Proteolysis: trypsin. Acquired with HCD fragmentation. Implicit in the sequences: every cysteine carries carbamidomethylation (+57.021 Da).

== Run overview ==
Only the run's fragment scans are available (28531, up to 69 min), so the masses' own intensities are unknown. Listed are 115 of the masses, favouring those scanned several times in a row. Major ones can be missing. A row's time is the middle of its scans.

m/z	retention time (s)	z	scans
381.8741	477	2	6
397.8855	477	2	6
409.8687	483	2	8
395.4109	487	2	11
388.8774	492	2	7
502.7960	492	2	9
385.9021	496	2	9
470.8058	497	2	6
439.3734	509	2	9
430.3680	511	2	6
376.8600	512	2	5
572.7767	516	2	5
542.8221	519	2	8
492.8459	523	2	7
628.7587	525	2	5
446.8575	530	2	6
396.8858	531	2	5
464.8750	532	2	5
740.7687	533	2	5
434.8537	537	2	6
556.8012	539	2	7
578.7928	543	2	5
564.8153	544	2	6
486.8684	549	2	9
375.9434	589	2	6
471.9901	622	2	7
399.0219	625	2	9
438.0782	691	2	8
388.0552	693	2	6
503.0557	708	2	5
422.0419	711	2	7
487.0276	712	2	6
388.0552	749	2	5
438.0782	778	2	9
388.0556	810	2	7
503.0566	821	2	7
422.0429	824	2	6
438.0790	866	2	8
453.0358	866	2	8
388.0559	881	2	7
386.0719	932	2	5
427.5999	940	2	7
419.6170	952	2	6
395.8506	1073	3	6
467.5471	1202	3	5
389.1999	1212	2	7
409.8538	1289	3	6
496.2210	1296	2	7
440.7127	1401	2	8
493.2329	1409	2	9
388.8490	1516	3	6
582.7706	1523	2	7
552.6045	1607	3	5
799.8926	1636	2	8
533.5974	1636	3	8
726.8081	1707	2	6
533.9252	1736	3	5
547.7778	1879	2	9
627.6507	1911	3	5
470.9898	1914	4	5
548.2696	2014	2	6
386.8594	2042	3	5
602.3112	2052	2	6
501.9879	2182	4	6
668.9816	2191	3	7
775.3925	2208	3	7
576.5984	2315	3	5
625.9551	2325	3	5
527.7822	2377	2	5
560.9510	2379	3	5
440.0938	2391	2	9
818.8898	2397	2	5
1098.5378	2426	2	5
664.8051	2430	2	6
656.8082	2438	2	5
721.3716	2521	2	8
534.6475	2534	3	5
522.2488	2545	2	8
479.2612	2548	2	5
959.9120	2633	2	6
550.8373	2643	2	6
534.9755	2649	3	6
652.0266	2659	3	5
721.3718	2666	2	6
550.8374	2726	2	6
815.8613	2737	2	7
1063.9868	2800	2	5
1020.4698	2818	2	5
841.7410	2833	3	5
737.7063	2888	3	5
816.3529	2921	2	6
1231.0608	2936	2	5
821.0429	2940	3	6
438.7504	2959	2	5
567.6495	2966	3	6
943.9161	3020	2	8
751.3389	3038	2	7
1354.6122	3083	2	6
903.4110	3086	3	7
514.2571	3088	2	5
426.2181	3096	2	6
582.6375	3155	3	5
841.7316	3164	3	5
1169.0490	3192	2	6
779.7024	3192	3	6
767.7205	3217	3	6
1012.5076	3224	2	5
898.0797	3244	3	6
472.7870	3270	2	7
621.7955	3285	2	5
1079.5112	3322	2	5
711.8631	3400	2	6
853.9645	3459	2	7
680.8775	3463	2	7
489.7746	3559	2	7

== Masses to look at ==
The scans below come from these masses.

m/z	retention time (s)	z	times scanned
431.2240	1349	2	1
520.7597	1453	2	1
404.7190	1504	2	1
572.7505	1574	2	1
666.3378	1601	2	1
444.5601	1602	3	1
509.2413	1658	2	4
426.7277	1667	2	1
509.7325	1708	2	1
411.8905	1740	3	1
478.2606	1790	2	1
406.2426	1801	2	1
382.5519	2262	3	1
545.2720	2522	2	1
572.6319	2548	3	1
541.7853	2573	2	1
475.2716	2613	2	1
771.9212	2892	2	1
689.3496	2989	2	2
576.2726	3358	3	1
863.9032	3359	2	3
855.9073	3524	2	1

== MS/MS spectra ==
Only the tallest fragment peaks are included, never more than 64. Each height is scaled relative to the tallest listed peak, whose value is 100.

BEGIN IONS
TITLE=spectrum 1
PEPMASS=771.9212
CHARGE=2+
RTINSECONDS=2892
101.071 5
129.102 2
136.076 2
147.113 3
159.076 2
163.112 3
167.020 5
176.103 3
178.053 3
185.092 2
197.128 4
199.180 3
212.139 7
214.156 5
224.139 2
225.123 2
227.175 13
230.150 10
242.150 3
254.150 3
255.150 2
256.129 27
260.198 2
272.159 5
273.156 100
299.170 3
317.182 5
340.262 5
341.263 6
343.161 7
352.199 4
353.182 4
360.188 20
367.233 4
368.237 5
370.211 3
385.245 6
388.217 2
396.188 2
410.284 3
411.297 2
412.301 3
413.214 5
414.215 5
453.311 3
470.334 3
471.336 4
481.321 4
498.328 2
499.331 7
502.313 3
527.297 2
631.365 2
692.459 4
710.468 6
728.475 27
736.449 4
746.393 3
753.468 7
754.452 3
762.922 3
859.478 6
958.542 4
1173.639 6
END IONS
What it could be:
  QLQSQVLDEELIK (fairly confident)
Marked peaks:
a1 101.071
y1-H2O 129.102
y1 147.113
a2 214.156
b2-H2O 224.139
b2-NH3 225.123
b2 242.150
y2 260.198
b3-H2O 352.199
b3-NH3 353.182
b3 370.211
y5 631.365
y6 746.393
precursor-H2O^2 762.922
y7 859.478
y8 958.542
y10 1173.639

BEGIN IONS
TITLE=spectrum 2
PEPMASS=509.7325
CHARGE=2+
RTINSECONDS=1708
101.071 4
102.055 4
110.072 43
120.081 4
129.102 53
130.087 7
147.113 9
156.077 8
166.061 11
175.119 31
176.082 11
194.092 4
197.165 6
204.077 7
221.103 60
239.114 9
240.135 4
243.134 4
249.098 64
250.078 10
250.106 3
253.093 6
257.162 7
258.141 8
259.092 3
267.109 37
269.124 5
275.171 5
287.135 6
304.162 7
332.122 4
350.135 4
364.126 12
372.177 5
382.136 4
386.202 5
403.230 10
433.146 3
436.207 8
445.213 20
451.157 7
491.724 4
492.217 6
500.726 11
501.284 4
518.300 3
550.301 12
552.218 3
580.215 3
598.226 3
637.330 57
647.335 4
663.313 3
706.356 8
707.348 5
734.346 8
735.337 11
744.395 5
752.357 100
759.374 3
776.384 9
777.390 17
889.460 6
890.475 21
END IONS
What it could be:
  EHN(deam)SFVER (confident)
Marked peaks:
a1 102.055
immonium H 110.072
immonium F 120.081
y1 175.119
a2 239.114
b2-H2O 249.098
internal HN(deam) 253.093
b2 267.109
y2-NH3 287.135
y2 304.162
internal N(deam)SF-H2O 332.122
internal N(deam)SF 350.135
b3-H2O 364.126
b3 382.136
y3-NH3 386.202
y3 403.230
y7-H2O^2 436.207
y7^2 445.213
b4-H2O 451.157
precursor-H2O^2 500.726
y4 550.301
b5-H2O 598.226
y5 637.330
y6-H2O 734.346
y6-NH3 735.337
y6 752.357

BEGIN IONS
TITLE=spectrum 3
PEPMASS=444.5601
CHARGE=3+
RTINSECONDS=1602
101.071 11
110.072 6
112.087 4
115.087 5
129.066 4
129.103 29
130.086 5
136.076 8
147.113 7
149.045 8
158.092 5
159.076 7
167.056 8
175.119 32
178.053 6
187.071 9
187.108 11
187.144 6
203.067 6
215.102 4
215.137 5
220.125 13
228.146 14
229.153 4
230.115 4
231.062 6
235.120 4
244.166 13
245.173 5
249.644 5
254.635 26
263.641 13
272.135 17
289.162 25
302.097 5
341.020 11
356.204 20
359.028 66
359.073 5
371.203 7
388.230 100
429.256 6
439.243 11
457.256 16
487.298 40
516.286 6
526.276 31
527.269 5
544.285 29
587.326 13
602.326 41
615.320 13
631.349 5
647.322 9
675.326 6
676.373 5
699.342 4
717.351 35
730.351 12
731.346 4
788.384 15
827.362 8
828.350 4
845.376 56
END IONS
What it could be:
  RAQTSADDVVNR (confident)
Marked peaks:
immonium Q 101.071
immonium R-NH3 112.087
y1-NH3 158.092
internal SA 159.076
y1 175.119
internal AD 187.071
internal DV-CO 187.108
internal DD-CO 203.067
internal DV 215.102
b4-H2O^2 220.125
b2 228.146
internal QT 230.115
internal DD 231.062
b5-H2O^2 263.641
y2-NH3 272.135
y2 289.162
internal ADD 302.097
b3 356.204
y3-NH3 371.203
y3 388.230
a4 429.256
b4-H2O 439.243
b4 457.256
y4 487.298
a5 516.286
b5-H2O 526.276
b5 544.285
a6 587.326
y5 602.326
b6 615.320
y6-H2O 699.342
y6 717.351
b7 730.351
y7 788.384
b8-H2O 827.362
b8-NH3 828.350
b8 845.376

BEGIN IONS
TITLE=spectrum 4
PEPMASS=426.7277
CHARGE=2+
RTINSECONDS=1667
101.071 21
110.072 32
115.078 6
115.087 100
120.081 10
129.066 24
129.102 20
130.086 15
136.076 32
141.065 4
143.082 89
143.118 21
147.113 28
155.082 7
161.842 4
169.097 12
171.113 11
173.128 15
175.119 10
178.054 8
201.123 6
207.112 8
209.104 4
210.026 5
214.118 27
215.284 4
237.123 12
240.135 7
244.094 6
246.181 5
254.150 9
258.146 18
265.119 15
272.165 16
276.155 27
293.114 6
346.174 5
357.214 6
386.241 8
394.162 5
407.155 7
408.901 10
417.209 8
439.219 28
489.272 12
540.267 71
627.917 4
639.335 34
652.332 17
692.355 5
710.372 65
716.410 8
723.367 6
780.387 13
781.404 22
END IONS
What it could be:
  AAAVTYEK (confident)
Marked peaks:
a2 115.087
y1-H2O 129.102
y1-NH3 130.086
immonium Y 136.076
b2 143.082
internal AV-CO 143.118
y1 147.113
internal AV 171.113
internal VT-CO 173.128
internal VT 201.123
b3 214.118
internal TY-CO 237.123
y2-H2O 258.146
internal TY 265.119
y2 276.155
internal YE 293.114
internal TYE 394.162
y3 439.219
y4 540.267
y5 639.335
y6-H2O 692.355
y6 710.372
y7 781.404

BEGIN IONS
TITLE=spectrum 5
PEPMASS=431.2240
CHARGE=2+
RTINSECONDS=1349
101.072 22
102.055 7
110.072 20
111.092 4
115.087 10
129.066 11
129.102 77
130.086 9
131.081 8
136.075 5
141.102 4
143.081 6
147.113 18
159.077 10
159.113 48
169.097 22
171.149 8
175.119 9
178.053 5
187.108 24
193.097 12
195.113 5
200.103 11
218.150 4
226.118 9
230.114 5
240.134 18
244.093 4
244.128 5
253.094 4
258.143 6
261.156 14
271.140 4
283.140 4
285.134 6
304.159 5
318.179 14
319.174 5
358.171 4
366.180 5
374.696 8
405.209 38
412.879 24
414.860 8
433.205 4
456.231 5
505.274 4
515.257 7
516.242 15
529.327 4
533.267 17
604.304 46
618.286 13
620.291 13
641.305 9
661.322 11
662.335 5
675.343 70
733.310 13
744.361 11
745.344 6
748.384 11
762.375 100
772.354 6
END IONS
What it could be:
  VSAAQSGNK (confident)
Marked peaks:
immonium Q 101.072
internal AA-CO 115.087
y1-H2O 129.102
y1-NH3 130.086
internal SA-CO 131.081
internal AA 143.081
y1 147.113
internal SA 159.077
a2 159.113
b2-H2O 169.097
b2 187.108
internal AQ 200.103
internal SAA 230.114
b3-H2O 240.134
y2-NH3 244.128
b3 258.143
y2 261.156
internal AAQ 271.140
y3 318.179
internal SAAQ 358.171
y4 405.209
y5-H2O 515.257
y5-NH3 516.242
y5 533.267
y6 604.304
y7 675.343
y8-H2O 744.361
y8-NH3 745.344
y8 762.375
Likely interfering peptide: GADGQEER, charge 2, m/z 431.19; its peaks: b2 129.066, y1 175.119, b3 244.093, y2 304.159, y3 433.205, y5 618.286, y6 733.310

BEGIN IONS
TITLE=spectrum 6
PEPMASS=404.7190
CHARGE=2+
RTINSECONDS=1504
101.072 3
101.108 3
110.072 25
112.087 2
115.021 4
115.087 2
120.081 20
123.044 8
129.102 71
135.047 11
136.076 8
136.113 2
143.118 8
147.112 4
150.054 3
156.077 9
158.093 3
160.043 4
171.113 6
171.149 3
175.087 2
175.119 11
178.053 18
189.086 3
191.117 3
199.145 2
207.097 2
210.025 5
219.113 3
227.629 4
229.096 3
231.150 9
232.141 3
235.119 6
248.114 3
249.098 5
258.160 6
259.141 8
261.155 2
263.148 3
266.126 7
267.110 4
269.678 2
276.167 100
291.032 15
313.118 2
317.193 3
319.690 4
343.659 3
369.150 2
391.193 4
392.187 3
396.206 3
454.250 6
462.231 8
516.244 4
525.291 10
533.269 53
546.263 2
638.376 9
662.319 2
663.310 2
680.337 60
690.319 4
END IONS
What it could be:
  KFAADTR (confident)
Marked peaks:
a1 101.108
immonium R-NH3 112.087
immonium F 120.081
y1-NH3 158.093
y1 175.119
internal FA-CO 191.117
internal FA 219.113
b2-H2O 258.160
b2-NH3 259.141
b2 276.167
y3 391.193
precursor-NH3^2 396.206
y4 462.231
b5-NH3 516.244
b5 533.269
y6-H2O 662.319
y6-NH3 663.310
y6 680.337

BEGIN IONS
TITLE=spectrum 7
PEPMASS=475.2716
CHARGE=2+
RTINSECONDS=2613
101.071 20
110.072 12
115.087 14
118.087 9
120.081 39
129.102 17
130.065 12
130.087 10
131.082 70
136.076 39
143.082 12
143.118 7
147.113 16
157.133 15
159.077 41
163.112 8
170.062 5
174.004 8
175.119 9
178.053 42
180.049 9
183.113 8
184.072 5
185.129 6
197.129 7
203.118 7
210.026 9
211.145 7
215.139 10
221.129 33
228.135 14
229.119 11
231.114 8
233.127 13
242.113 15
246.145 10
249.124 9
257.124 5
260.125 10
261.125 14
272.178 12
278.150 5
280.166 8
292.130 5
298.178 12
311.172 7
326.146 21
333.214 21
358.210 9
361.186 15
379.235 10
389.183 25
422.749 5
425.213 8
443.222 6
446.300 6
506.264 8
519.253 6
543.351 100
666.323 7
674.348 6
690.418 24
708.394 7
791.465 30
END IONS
What it could be:
  SATFPLSVK (confident)
Marked peaks:
immonium F 120.081
y1-H2O 129.102
y1-NH3 130.087
a2 131.082
y1 147.113
b2 159.077
internal PL 211.145
y4-NH3^2 215.139
internal TF-CO 221.129
internal TF-H2O 231.114
b3-H2O 242.113
internal TF 249.124
b3 260.125
y5^2 272.178
internal PLS-H2O 280.166
internal PLS 298.178
y3 333.214
internal FPL 358.210
b4-H2O 389.183
y8-H2O^2 422.749
y4 446.300
y5 543.351
y6 690.418
y7 791.465

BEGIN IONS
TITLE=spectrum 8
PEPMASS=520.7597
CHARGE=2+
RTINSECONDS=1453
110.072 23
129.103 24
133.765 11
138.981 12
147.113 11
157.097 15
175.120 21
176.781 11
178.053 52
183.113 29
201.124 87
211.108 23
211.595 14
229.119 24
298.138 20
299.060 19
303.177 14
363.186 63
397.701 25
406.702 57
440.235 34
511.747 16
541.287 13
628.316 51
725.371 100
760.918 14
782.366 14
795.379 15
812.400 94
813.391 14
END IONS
What it could be:
  EVSPSTHQR (confident)
Marked peaks:
immonium H 110.072
y1 175.120
a2 201.124
b2-H2O 211.108
b2 229.119
b3-H2O 298.138
y2 303.177
y6^2 363.186
y7-H2O^2 397.701
y7^2 406.702
y3 440.235
precursor-H2O^2 511.747
y4 541.287
y5 628.316
y6 725.371
y7-NH3 795.379
y7 812.400

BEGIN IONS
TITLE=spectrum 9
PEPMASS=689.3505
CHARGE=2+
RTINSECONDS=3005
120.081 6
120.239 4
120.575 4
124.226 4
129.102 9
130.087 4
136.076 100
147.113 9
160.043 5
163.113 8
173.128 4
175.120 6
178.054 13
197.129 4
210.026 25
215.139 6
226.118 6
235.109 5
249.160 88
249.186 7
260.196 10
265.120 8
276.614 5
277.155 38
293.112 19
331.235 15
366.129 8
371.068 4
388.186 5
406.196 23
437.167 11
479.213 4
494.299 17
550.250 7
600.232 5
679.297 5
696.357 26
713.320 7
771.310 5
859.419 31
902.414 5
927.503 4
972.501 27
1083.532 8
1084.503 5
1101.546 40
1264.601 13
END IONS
What it could be:
  IYELYSDYALK (confident)
Marked peaks:
y1-H2O 129.102
y1-NH3 130.087
immonium Y 136.076
y1 147.113
internal YA 235.109
a2 249.160
y2 260.196
internal YE-CO 265.120
b2 277.155
internal YE 293.112
y3 331.235
internal YSD 366.129
b3-H2O 388.186
b3 406.196
internal SDYA 437.167
internal LYSD 479.213
y4 494.299
y6 696.357
y7 859.419
y8 972.501
y9-H2O 1083.532
y9 1101.546
y10 1264.601

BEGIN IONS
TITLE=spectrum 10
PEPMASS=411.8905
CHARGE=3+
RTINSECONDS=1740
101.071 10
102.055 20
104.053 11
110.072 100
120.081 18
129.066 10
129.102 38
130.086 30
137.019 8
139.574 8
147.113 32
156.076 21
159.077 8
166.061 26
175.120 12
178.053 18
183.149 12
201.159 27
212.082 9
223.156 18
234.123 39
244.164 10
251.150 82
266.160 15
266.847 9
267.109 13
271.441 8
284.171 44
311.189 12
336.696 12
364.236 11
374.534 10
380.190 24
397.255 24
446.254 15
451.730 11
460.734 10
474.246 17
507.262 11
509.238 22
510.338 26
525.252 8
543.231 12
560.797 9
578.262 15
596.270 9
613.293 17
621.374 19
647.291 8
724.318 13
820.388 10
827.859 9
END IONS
What it could be:
  LHEESQLLHK (confident)
Marked peaks:
immonium Q 101.071
immonium E 102.055
immonium H 110.072
y1-H2O 129.102
y1-NH3 130.086
y1 147.113
a2 223.156
b2 251.150
y2-H2O 266.160
internal HE 267.109
y2 284.171
y5-NH3^2 311.189
internal LLH 364.236
b3 380.190
y3 397.255
b4 509.238
y4 510.338
y9^2 560.797
b5-H2O 578.262
b5 596.270
y5-NH3 621.374
b6 724.318
b7-NH3 820.388

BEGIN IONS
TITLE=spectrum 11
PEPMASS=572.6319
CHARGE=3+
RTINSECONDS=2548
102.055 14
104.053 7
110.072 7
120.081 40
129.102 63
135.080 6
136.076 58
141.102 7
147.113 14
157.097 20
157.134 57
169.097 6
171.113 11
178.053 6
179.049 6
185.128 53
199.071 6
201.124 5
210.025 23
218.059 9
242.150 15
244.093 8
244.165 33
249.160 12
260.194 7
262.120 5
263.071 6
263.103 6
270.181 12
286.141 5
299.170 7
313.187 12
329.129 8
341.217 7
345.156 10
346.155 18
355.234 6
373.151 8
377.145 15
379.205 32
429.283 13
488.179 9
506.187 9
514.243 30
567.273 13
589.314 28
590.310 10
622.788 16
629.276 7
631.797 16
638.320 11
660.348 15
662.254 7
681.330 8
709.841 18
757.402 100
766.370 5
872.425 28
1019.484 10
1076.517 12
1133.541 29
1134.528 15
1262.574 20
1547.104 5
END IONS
What it could be:
  LAIGVEGGFDPACGKPK (confident)
Marked peaks:
immonium E 102.055
immonium F 120.081
y1-H2O 129.102
internal PA-CO 141.102
y1 147.113
internal GV 157.097
a2 157.134
internal PA 169.097
internal IG 171.113
b2 185.128
internal CG 218.059
internal AIG 242.150
internal EGG 244.093
y2 244.165
internal GGF 262.120
internal FD 263.103
internal IGV 270.181
internal GVE 286.141
internal PAC 329.129
internal AIGV 341.217
internal CGK 346.155
b4 355.234
internal GGFD 377.145
y7^2 379.205
y4 429.283
internal PACGK 514.243
y11^2 567.273
y5 589.314
y12-H2O^2 622.788
y12^2 631.797
y6 660.348
y13^2 681.330
y14^2 709.841
y7 757.402
y8 872.425
y10 1076.517
y11 1133.541
y12 1262.574

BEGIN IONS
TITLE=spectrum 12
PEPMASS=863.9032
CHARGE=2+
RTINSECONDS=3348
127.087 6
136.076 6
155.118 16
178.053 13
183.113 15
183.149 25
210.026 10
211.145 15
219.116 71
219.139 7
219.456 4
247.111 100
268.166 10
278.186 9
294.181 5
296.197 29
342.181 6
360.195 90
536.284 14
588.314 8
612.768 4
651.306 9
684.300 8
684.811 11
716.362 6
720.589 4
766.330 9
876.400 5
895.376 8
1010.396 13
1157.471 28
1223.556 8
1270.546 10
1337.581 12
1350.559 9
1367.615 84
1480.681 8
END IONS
What it could be:
  M(ox)VLPIFDEDDNQFK (confident)
Marked peaks:
b2-CH4SO 183.113
internal LP-CO 183.149
internal LP 211.145
a2 219.116
b2 247.111
y2 294.181
b3-CH4SO 296.197
b3-H2O 342.181
b3 360.195
y4 536.284
y5 651.306
y11^2 684.300
y6 766.330
y7 895.376
y8 1010.396
y9 1157.471
y10 1270.546
y11-NH3 1350.559
y11 1367.615
y12 1480.681

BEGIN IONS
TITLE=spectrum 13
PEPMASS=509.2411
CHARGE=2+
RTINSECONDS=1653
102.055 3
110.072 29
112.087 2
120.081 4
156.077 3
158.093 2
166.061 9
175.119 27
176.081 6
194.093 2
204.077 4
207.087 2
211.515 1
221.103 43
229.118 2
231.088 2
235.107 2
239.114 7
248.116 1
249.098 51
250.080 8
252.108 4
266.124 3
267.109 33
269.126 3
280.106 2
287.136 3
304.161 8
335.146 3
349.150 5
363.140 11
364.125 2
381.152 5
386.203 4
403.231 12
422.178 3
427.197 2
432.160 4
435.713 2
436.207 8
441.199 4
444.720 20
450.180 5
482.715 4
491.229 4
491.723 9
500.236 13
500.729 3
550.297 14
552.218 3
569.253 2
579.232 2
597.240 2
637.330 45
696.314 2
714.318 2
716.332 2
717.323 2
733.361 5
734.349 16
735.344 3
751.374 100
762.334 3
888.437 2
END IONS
Relative to scan 2, the neutral mass is about 0.98 Da lighter. The peaks in common include that scan's b2, y1, y2, y3, y4 and y5. Shifted by that mass, divided by the ion's charge: that scan's b3 to 381.152, y6 to 751.374, y7^2 to 444.720.
What it could be:
  EHNSFVER (confident)
Marked peaks:
a1 102.055
immonium H 110.072
immonium R-NH3 112.087
immonium F 120.081
y1-NH3 158.093
y1 175.119
internal VE 229.118
internal SF 235.107
a2 239.114
b2-H2O 249.098
internal HN 252.108
b2 267.109
y2-NH3 287.136
y2 304.161
b6-NH3^2 349.150
b3-H2O 363.140
b3-NH3 364.125
b3 381.152
y3-NH3 386.203
y3 403.231
y7-H2O^2 435.713
y7-NH3^2 436.207
y7^2 444.720
precursor-H2O^2 500.236
precursor-NH3^2 500.729
y4 550.297
b5-H2O 597.240
y5 637.330
b6-H2O 696.314
b6 714.318
y6-H2O 733.361
y6-NH3 734.349
y6 751.374
y7 888.437

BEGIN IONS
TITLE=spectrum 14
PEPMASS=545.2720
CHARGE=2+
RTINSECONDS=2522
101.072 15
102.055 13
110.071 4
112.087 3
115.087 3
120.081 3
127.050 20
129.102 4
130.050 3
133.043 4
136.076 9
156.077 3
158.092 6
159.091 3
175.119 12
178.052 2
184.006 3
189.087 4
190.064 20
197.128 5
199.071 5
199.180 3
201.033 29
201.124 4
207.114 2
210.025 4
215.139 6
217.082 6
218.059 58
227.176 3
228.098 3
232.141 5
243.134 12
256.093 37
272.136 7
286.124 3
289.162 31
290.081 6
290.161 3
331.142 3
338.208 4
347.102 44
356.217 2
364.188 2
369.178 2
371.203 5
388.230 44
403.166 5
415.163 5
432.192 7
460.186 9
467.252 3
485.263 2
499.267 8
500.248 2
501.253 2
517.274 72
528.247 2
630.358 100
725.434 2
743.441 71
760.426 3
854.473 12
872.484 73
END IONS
What it could be:
  GCELLEVGGR (confident)
Marked peaks:
immonium E 102.055
immonium R-NH3 112.087
immonium C(cam) 133.043
y1-NH3 158.092
y1 175.119
a2 190.064
internal LL-CO 199.180
internal EL-CO 215.139
b2 218.059
internal LL 227.176
y2 232.141
internal EL 243.134
y3-NH3 272.136
y3 289.162
internal CE 290.081
internal ELL-H2O 338.208
b3 347.102
internal ELL 356.217
y4-NH3 371.203
y4 388.230
internal CEL 403.166
a4 432.192
b4 460.186
internal ELLE 485.263
y5-H2O 499.267
y5-NH3 500.248
y5 517.274
y6 630.358
y7-H2O 725.434
y7 743.441
y8-H2O 854.473
y8 872.484

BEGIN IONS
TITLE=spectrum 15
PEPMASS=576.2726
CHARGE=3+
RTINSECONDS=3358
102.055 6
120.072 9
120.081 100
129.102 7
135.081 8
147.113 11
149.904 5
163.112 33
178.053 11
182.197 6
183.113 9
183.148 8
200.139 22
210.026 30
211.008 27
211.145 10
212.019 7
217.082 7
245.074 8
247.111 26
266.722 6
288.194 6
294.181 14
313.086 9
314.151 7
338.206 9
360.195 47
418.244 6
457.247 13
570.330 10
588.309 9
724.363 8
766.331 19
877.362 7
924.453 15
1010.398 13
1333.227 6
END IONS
The same neutral mass as scan 12, in a different charge state and at about the same time. Recurring here: scan 12's b2, b3, y2, y6 and y8.
What it could be:
  M(ox)VLPIFDEDDNQFK (confident)
Marked peaks:
immonium E 102.055
immonium F 120.081
y1-H2O 129.102
y1 147.113
b2-CH4SO 183.113
internal LP-CO 183.148
internal LP 211.145
internal DE-CO 217.082
internal DE 245.074
b2 247.111
y2 294.181
b3 360.195
b4 457.247
b5 570.330
y6 766.331
y7-H2O 877.362
y8 1010.398

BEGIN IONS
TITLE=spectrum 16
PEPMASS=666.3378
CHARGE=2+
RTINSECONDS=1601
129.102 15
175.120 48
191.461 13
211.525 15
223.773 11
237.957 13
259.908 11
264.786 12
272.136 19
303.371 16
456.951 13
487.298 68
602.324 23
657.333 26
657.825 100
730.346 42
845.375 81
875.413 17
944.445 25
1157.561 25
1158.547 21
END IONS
The same neutral mass as scan 3, at another charge and at about the same time. Recurring here: that scan's b7, b8, y1, y4 and y5.
What it could be:
  RAQTSADDVVNR (fairly confident)
Marked peaks:
y1 175.120
y2-NH3 272.136
y4 487.298
y5 602.324
precursor-H2O^2 657.333
precursor-NH3^2 657.825
b7 730.346
b8 845.375
y8 875.413
b9 944.445
b11 1157.561
y11-NH3 1158.547

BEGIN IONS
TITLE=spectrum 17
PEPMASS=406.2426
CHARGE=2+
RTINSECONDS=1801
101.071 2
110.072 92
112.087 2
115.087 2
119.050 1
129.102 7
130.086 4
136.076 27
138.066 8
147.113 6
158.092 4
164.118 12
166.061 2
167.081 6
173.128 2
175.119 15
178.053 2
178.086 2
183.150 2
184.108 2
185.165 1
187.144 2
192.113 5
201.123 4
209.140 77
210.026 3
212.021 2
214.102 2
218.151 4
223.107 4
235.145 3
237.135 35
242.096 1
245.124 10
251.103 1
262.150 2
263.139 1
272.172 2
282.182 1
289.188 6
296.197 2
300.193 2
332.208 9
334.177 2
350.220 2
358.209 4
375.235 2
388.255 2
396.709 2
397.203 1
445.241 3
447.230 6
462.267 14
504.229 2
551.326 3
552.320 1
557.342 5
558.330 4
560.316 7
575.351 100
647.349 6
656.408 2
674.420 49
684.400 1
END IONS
What it could be:
  HVLSISR (confident)
Marked peaks:
immonium H 110.072
immonium R-NH3 112.087
y1-NH3 158.092
internal LS-CO 173.128
y1 175.119
internal LS 201.123
a2 209.140
b2 237.135
y2-NH3 245.124
y2 262.150
internal VLS-H2O 282.182
internal VLS 300.193
b3-H2O 332.208
b3 350.220
y3-NH3 358.209
y3 375.235
y4-NH3 445.241
y4 462.267
y5-H2O 557.342
y5-NH3 558.330
y5 575.351
y6-H2O 656.408
y6 674.420

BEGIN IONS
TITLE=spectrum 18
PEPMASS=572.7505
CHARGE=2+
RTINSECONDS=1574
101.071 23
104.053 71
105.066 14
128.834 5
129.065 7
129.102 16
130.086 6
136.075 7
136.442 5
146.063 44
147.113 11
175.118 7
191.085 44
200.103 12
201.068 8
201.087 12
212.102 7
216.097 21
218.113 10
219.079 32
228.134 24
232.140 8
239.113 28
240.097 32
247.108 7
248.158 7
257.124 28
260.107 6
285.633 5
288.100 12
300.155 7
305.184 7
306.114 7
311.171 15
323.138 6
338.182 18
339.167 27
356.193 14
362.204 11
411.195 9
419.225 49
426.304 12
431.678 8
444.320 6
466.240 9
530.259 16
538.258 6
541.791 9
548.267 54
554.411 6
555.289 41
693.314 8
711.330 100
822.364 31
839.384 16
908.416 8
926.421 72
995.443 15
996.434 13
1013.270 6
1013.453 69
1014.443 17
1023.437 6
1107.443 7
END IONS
What it could be:
  MSSQYEGGGTK (confident)
Marked peaks:
immonium Q 101.071
immonium M 104.053
y1-H2O 129.102
y1-NH3 130.086
immonium Y 136.075
y1 147.113
a2 191.085
b2-H2O 201.068
internal SQ 216.097
b2 219.079
y2 248.158
b3-H2O 288.100
y3 305.184
b3 306.114
y4 362.204
y8-H2O^2 411.195
y5 419.225
y6-H2O 530.259
y6 548.267
y7-H2O 693.314
y7 711.330
y8-NH3 822.364
y8 839.384
y9-H2O 908.416
y9 926.421
y10-H2O 995.443
y10-NH3 996.434
y10 1013.453

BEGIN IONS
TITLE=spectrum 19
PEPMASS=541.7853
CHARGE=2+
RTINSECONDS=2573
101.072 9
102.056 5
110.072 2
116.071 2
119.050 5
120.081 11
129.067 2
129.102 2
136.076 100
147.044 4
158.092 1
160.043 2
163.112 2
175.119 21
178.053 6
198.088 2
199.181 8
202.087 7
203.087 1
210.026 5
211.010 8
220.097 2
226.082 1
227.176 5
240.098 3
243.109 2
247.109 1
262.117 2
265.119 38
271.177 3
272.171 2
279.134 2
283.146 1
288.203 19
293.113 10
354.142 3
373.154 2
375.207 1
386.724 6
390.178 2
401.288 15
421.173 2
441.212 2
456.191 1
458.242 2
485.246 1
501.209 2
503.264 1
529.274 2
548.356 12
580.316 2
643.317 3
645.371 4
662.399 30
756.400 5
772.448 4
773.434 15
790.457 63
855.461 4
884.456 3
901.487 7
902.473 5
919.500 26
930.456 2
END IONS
What it could be:
  YEQNFIIR (confident)
Marked peaks:
immonium Q 101.072
immonium E 102.056
immonium F 120.081
immonium Y 136.076
y1-NH3 158.092
y1 175.119
internal II-CO 199.181
internal II 227.176
internal QN 243.109
internal NF 262.117
a2 265.119
y2-NH3 271.177
y2 288.203
b2 293.113
internal QNF 390.178
y3 401.288
b3 421.173
internal QNFI 503.264
y4 548.356
y5-NH3 645.371
y5 662.399
y6-NH3 773.434
y6 790.457
y7-H2O 901.487
y7-NH3 902.473
y7 919.500

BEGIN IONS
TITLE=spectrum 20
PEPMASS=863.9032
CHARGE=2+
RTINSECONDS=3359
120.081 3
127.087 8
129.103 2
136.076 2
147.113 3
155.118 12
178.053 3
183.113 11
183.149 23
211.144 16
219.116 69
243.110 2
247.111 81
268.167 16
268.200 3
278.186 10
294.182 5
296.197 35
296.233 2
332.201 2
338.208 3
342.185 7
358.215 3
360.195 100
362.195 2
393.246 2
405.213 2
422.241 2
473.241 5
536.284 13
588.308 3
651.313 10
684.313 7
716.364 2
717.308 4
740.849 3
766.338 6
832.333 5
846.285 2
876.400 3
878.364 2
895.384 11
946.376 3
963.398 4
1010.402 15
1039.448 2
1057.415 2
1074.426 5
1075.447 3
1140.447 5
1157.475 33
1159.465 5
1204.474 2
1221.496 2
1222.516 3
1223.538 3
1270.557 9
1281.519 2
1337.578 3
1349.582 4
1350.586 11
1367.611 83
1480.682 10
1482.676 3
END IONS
The same precursor as scan 12 and at about the same time. Recurring here: that scan's y6, y7, y8, y9, y10, y11, y11^2 and y12.
What it could be:
  M(ox)VLPIFDEDDNQFK (confident)
Marked peaks:
immonium F 120.081
y1-H2O 129.103
y1 147.113
b2-CH4SO 183.113
internal LP-CO 183.149
internal LP 211.144
a2 219.116
internal NQ 243.110
b2 247.111
y2 294.182
b3-CH4SO 296.197
a3 332.201
b3-H2O 342.185
internal PIF 358.215
b3 360.195
y3-NH3 405.213
y3 422.241
internal PIFD 473.241
y4 536.284
y5 651.313
y11^2 684.313
internal PIFDED 717.308
y12^2 740.849
y6 766.338
y7-NH3 878.364
y7 895.384
y8 1010.402
y9-NH3 1140.447
y9 1157.475
y10 1270.557
y11-NH3 1350.586
y11 1367.611
y12 1480.682

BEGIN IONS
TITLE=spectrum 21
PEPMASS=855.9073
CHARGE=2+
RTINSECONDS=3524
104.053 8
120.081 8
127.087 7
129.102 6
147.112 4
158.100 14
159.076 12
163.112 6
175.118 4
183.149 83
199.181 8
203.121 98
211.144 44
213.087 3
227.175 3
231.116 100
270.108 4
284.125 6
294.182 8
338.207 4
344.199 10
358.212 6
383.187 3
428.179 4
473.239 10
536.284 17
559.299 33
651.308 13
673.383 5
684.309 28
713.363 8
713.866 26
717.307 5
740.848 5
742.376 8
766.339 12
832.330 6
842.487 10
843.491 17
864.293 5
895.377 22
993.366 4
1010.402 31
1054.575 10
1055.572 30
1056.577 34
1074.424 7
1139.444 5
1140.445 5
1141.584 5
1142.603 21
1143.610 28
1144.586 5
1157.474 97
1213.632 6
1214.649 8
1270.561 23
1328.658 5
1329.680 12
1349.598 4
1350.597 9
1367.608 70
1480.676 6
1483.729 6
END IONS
Against scan 12, the neutral mass is about 15.99 Da lighter. Recurring here: scan 12's y6, y7, y8, y9, y10, y11, y11^2 and y12. Moved by the same mass: that scan's b2 to 231.116, b3 to 344.199.
What it could be:
  MVLPIFDEDDNQFK (confident)
Marked peaks:
immonium M 104.053
immonium F 120.081
y1-H2O 129.102
y1 147.112
internal LP-CO 183.149
a2 203.121
internal LP 211.144
b2 231.116
y2 294.182
b3 344.199
internal PIF 358.212
internal PIFD 473.239
y4 536.284
y5 651.308
y11^2 684.309
internal PIFDED 717.307
y12^2 740.848
y6 766.339
y7 895.377
y8-NH3 993.366
y8 1010.402
y9-NH3 1140.445
y9 1157.474
y10 1270.561
y11-H2O 1349.598
y11-NH3 1350.597
y11 1367.608
y12 1480.676

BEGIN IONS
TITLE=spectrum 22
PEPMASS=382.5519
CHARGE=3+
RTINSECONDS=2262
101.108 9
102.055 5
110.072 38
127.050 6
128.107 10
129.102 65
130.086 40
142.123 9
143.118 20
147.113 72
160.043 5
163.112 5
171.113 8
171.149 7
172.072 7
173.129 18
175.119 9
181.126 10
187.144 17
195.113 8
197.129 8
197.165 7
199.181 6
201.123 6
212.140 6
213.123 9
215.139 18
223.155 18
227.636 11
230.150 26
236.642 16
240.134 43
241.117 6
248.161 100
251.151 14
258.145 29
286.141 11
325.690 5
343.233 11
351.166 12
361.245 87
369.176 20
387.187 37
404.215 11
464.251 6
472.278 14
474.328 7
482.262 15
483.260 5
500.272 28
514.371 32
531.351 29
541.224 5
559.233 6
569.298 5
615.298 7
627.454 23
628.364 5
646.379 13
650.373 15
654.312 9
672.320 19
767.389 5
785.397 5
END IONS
What it could be:
  KEEIDGLLTK (confident)
Marked peaks:
a1 101.108
immonium E 102.055
y1-H2O 129.102
y1-NH3 130.086
internal GL-CO 143.118
y1 147.113
internal GL 171.113
y3^2 181.126
internal LT-CO 187.144
internal LT-H2O 197.129
internal LT 215.139
a2 230.150
b2-H2O 240.134
b2-NH3 241.117
y2 248.161
b2 258.145
internal IDG 286.141
y3-H2O 343.233
y3 361.245
b3-H2O 369.176
b3 387.187
a4 472.278
y4 474.328
b4-H2O 482.262
b4 500.272
y5 531.351
b5 615.298
y6-H2O 628.364
y6 646.379
b6-H2O 654.312
b6 672.320
b7-H2O 767.389
b7 785.397

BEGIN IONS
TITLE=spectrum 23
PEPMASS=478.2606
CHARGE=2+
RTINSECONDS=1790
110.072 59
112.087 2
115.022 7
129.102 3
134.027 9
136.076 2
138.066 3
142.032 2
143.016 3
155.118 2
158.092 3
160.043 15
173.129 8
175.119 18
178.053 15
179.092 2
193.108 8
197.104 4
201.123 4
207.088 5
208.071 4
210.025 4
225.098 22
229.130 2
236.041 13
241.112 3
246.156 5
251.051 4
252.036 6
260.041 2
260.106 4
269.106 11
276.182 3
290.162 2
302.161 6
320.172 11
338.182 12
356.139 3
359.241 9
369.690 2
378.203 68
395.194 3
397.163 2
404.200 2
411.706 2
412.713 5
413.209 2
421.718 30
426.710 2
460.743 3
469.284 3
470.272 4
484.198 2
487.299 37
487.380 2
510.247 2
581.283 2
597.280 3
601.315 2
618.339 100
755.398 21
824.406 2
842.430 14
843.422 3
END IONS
What it could be:
  LSHMQLAR (confident)
Marked peaks:
immonium H 110.072
immonium R-NH3 112.087
y1-NH3 158.092
a2 173.129
y1 175.119
internal SH-CO 197.104
b2 201.123
internal SH-H2O 207.088
internal SH 225.098
y2-NH3 229.130
internal HM-CO 241.112
y2 246.156
internal MQ 260.106
internal HM 269.106
b3-H2O 320.172
b3 338.182
internal SHM 356.139
y3 359.241
y6-NH3^2 369.690
y6^2 378.203
internal HMQ 397.163
y7-H2O^2 412.713
y7-NH3^2 413.209
y7^2 421.718
y4-NH3 470.272
internal SHMQ 484.198
y4 487.299
internal HMQL 510.247
b5 597.280
y5-NH3 601.315
y5 618.339
y6 755.398
y7 842.430

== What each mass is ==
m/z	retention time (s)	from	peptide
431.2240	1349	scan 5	VSAAQSGNK
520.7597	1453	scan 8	EVSPSTHQR
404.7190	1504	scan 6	KFAADTR
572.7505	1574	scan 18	MSSQYEGGGTK
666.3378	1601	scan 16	RAQTSADDVVNR
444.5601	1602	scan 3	RAQTSADDVVNR
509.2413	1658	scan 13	EHNSFVER
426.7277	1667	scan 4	AAAVTYEK
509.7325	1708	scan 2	EHN(deam)SFVER
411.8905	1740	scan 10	LHEESQLLHK
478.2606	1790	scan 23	LSHMQLAR
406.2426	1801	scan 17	HVLSISR
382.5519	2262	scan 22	KEEIDGLLTK
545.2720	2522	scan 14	GCELLEVGGR
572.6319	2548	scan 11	LAIGVEGGFDPACGKPK
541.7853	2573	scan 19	YEQNFIIR
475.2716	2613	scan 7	SATFPLSVK
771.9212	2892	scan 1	QLQSQVLDEELIK
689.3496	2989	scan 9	IYELYSDYALK
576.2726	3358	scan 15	M(ox)VLPIFDEDDNQFK
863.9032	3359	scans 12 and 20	M(ox)VLPIFDEDDNQFK
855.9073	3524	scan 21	MVLPIFDEDDNQFK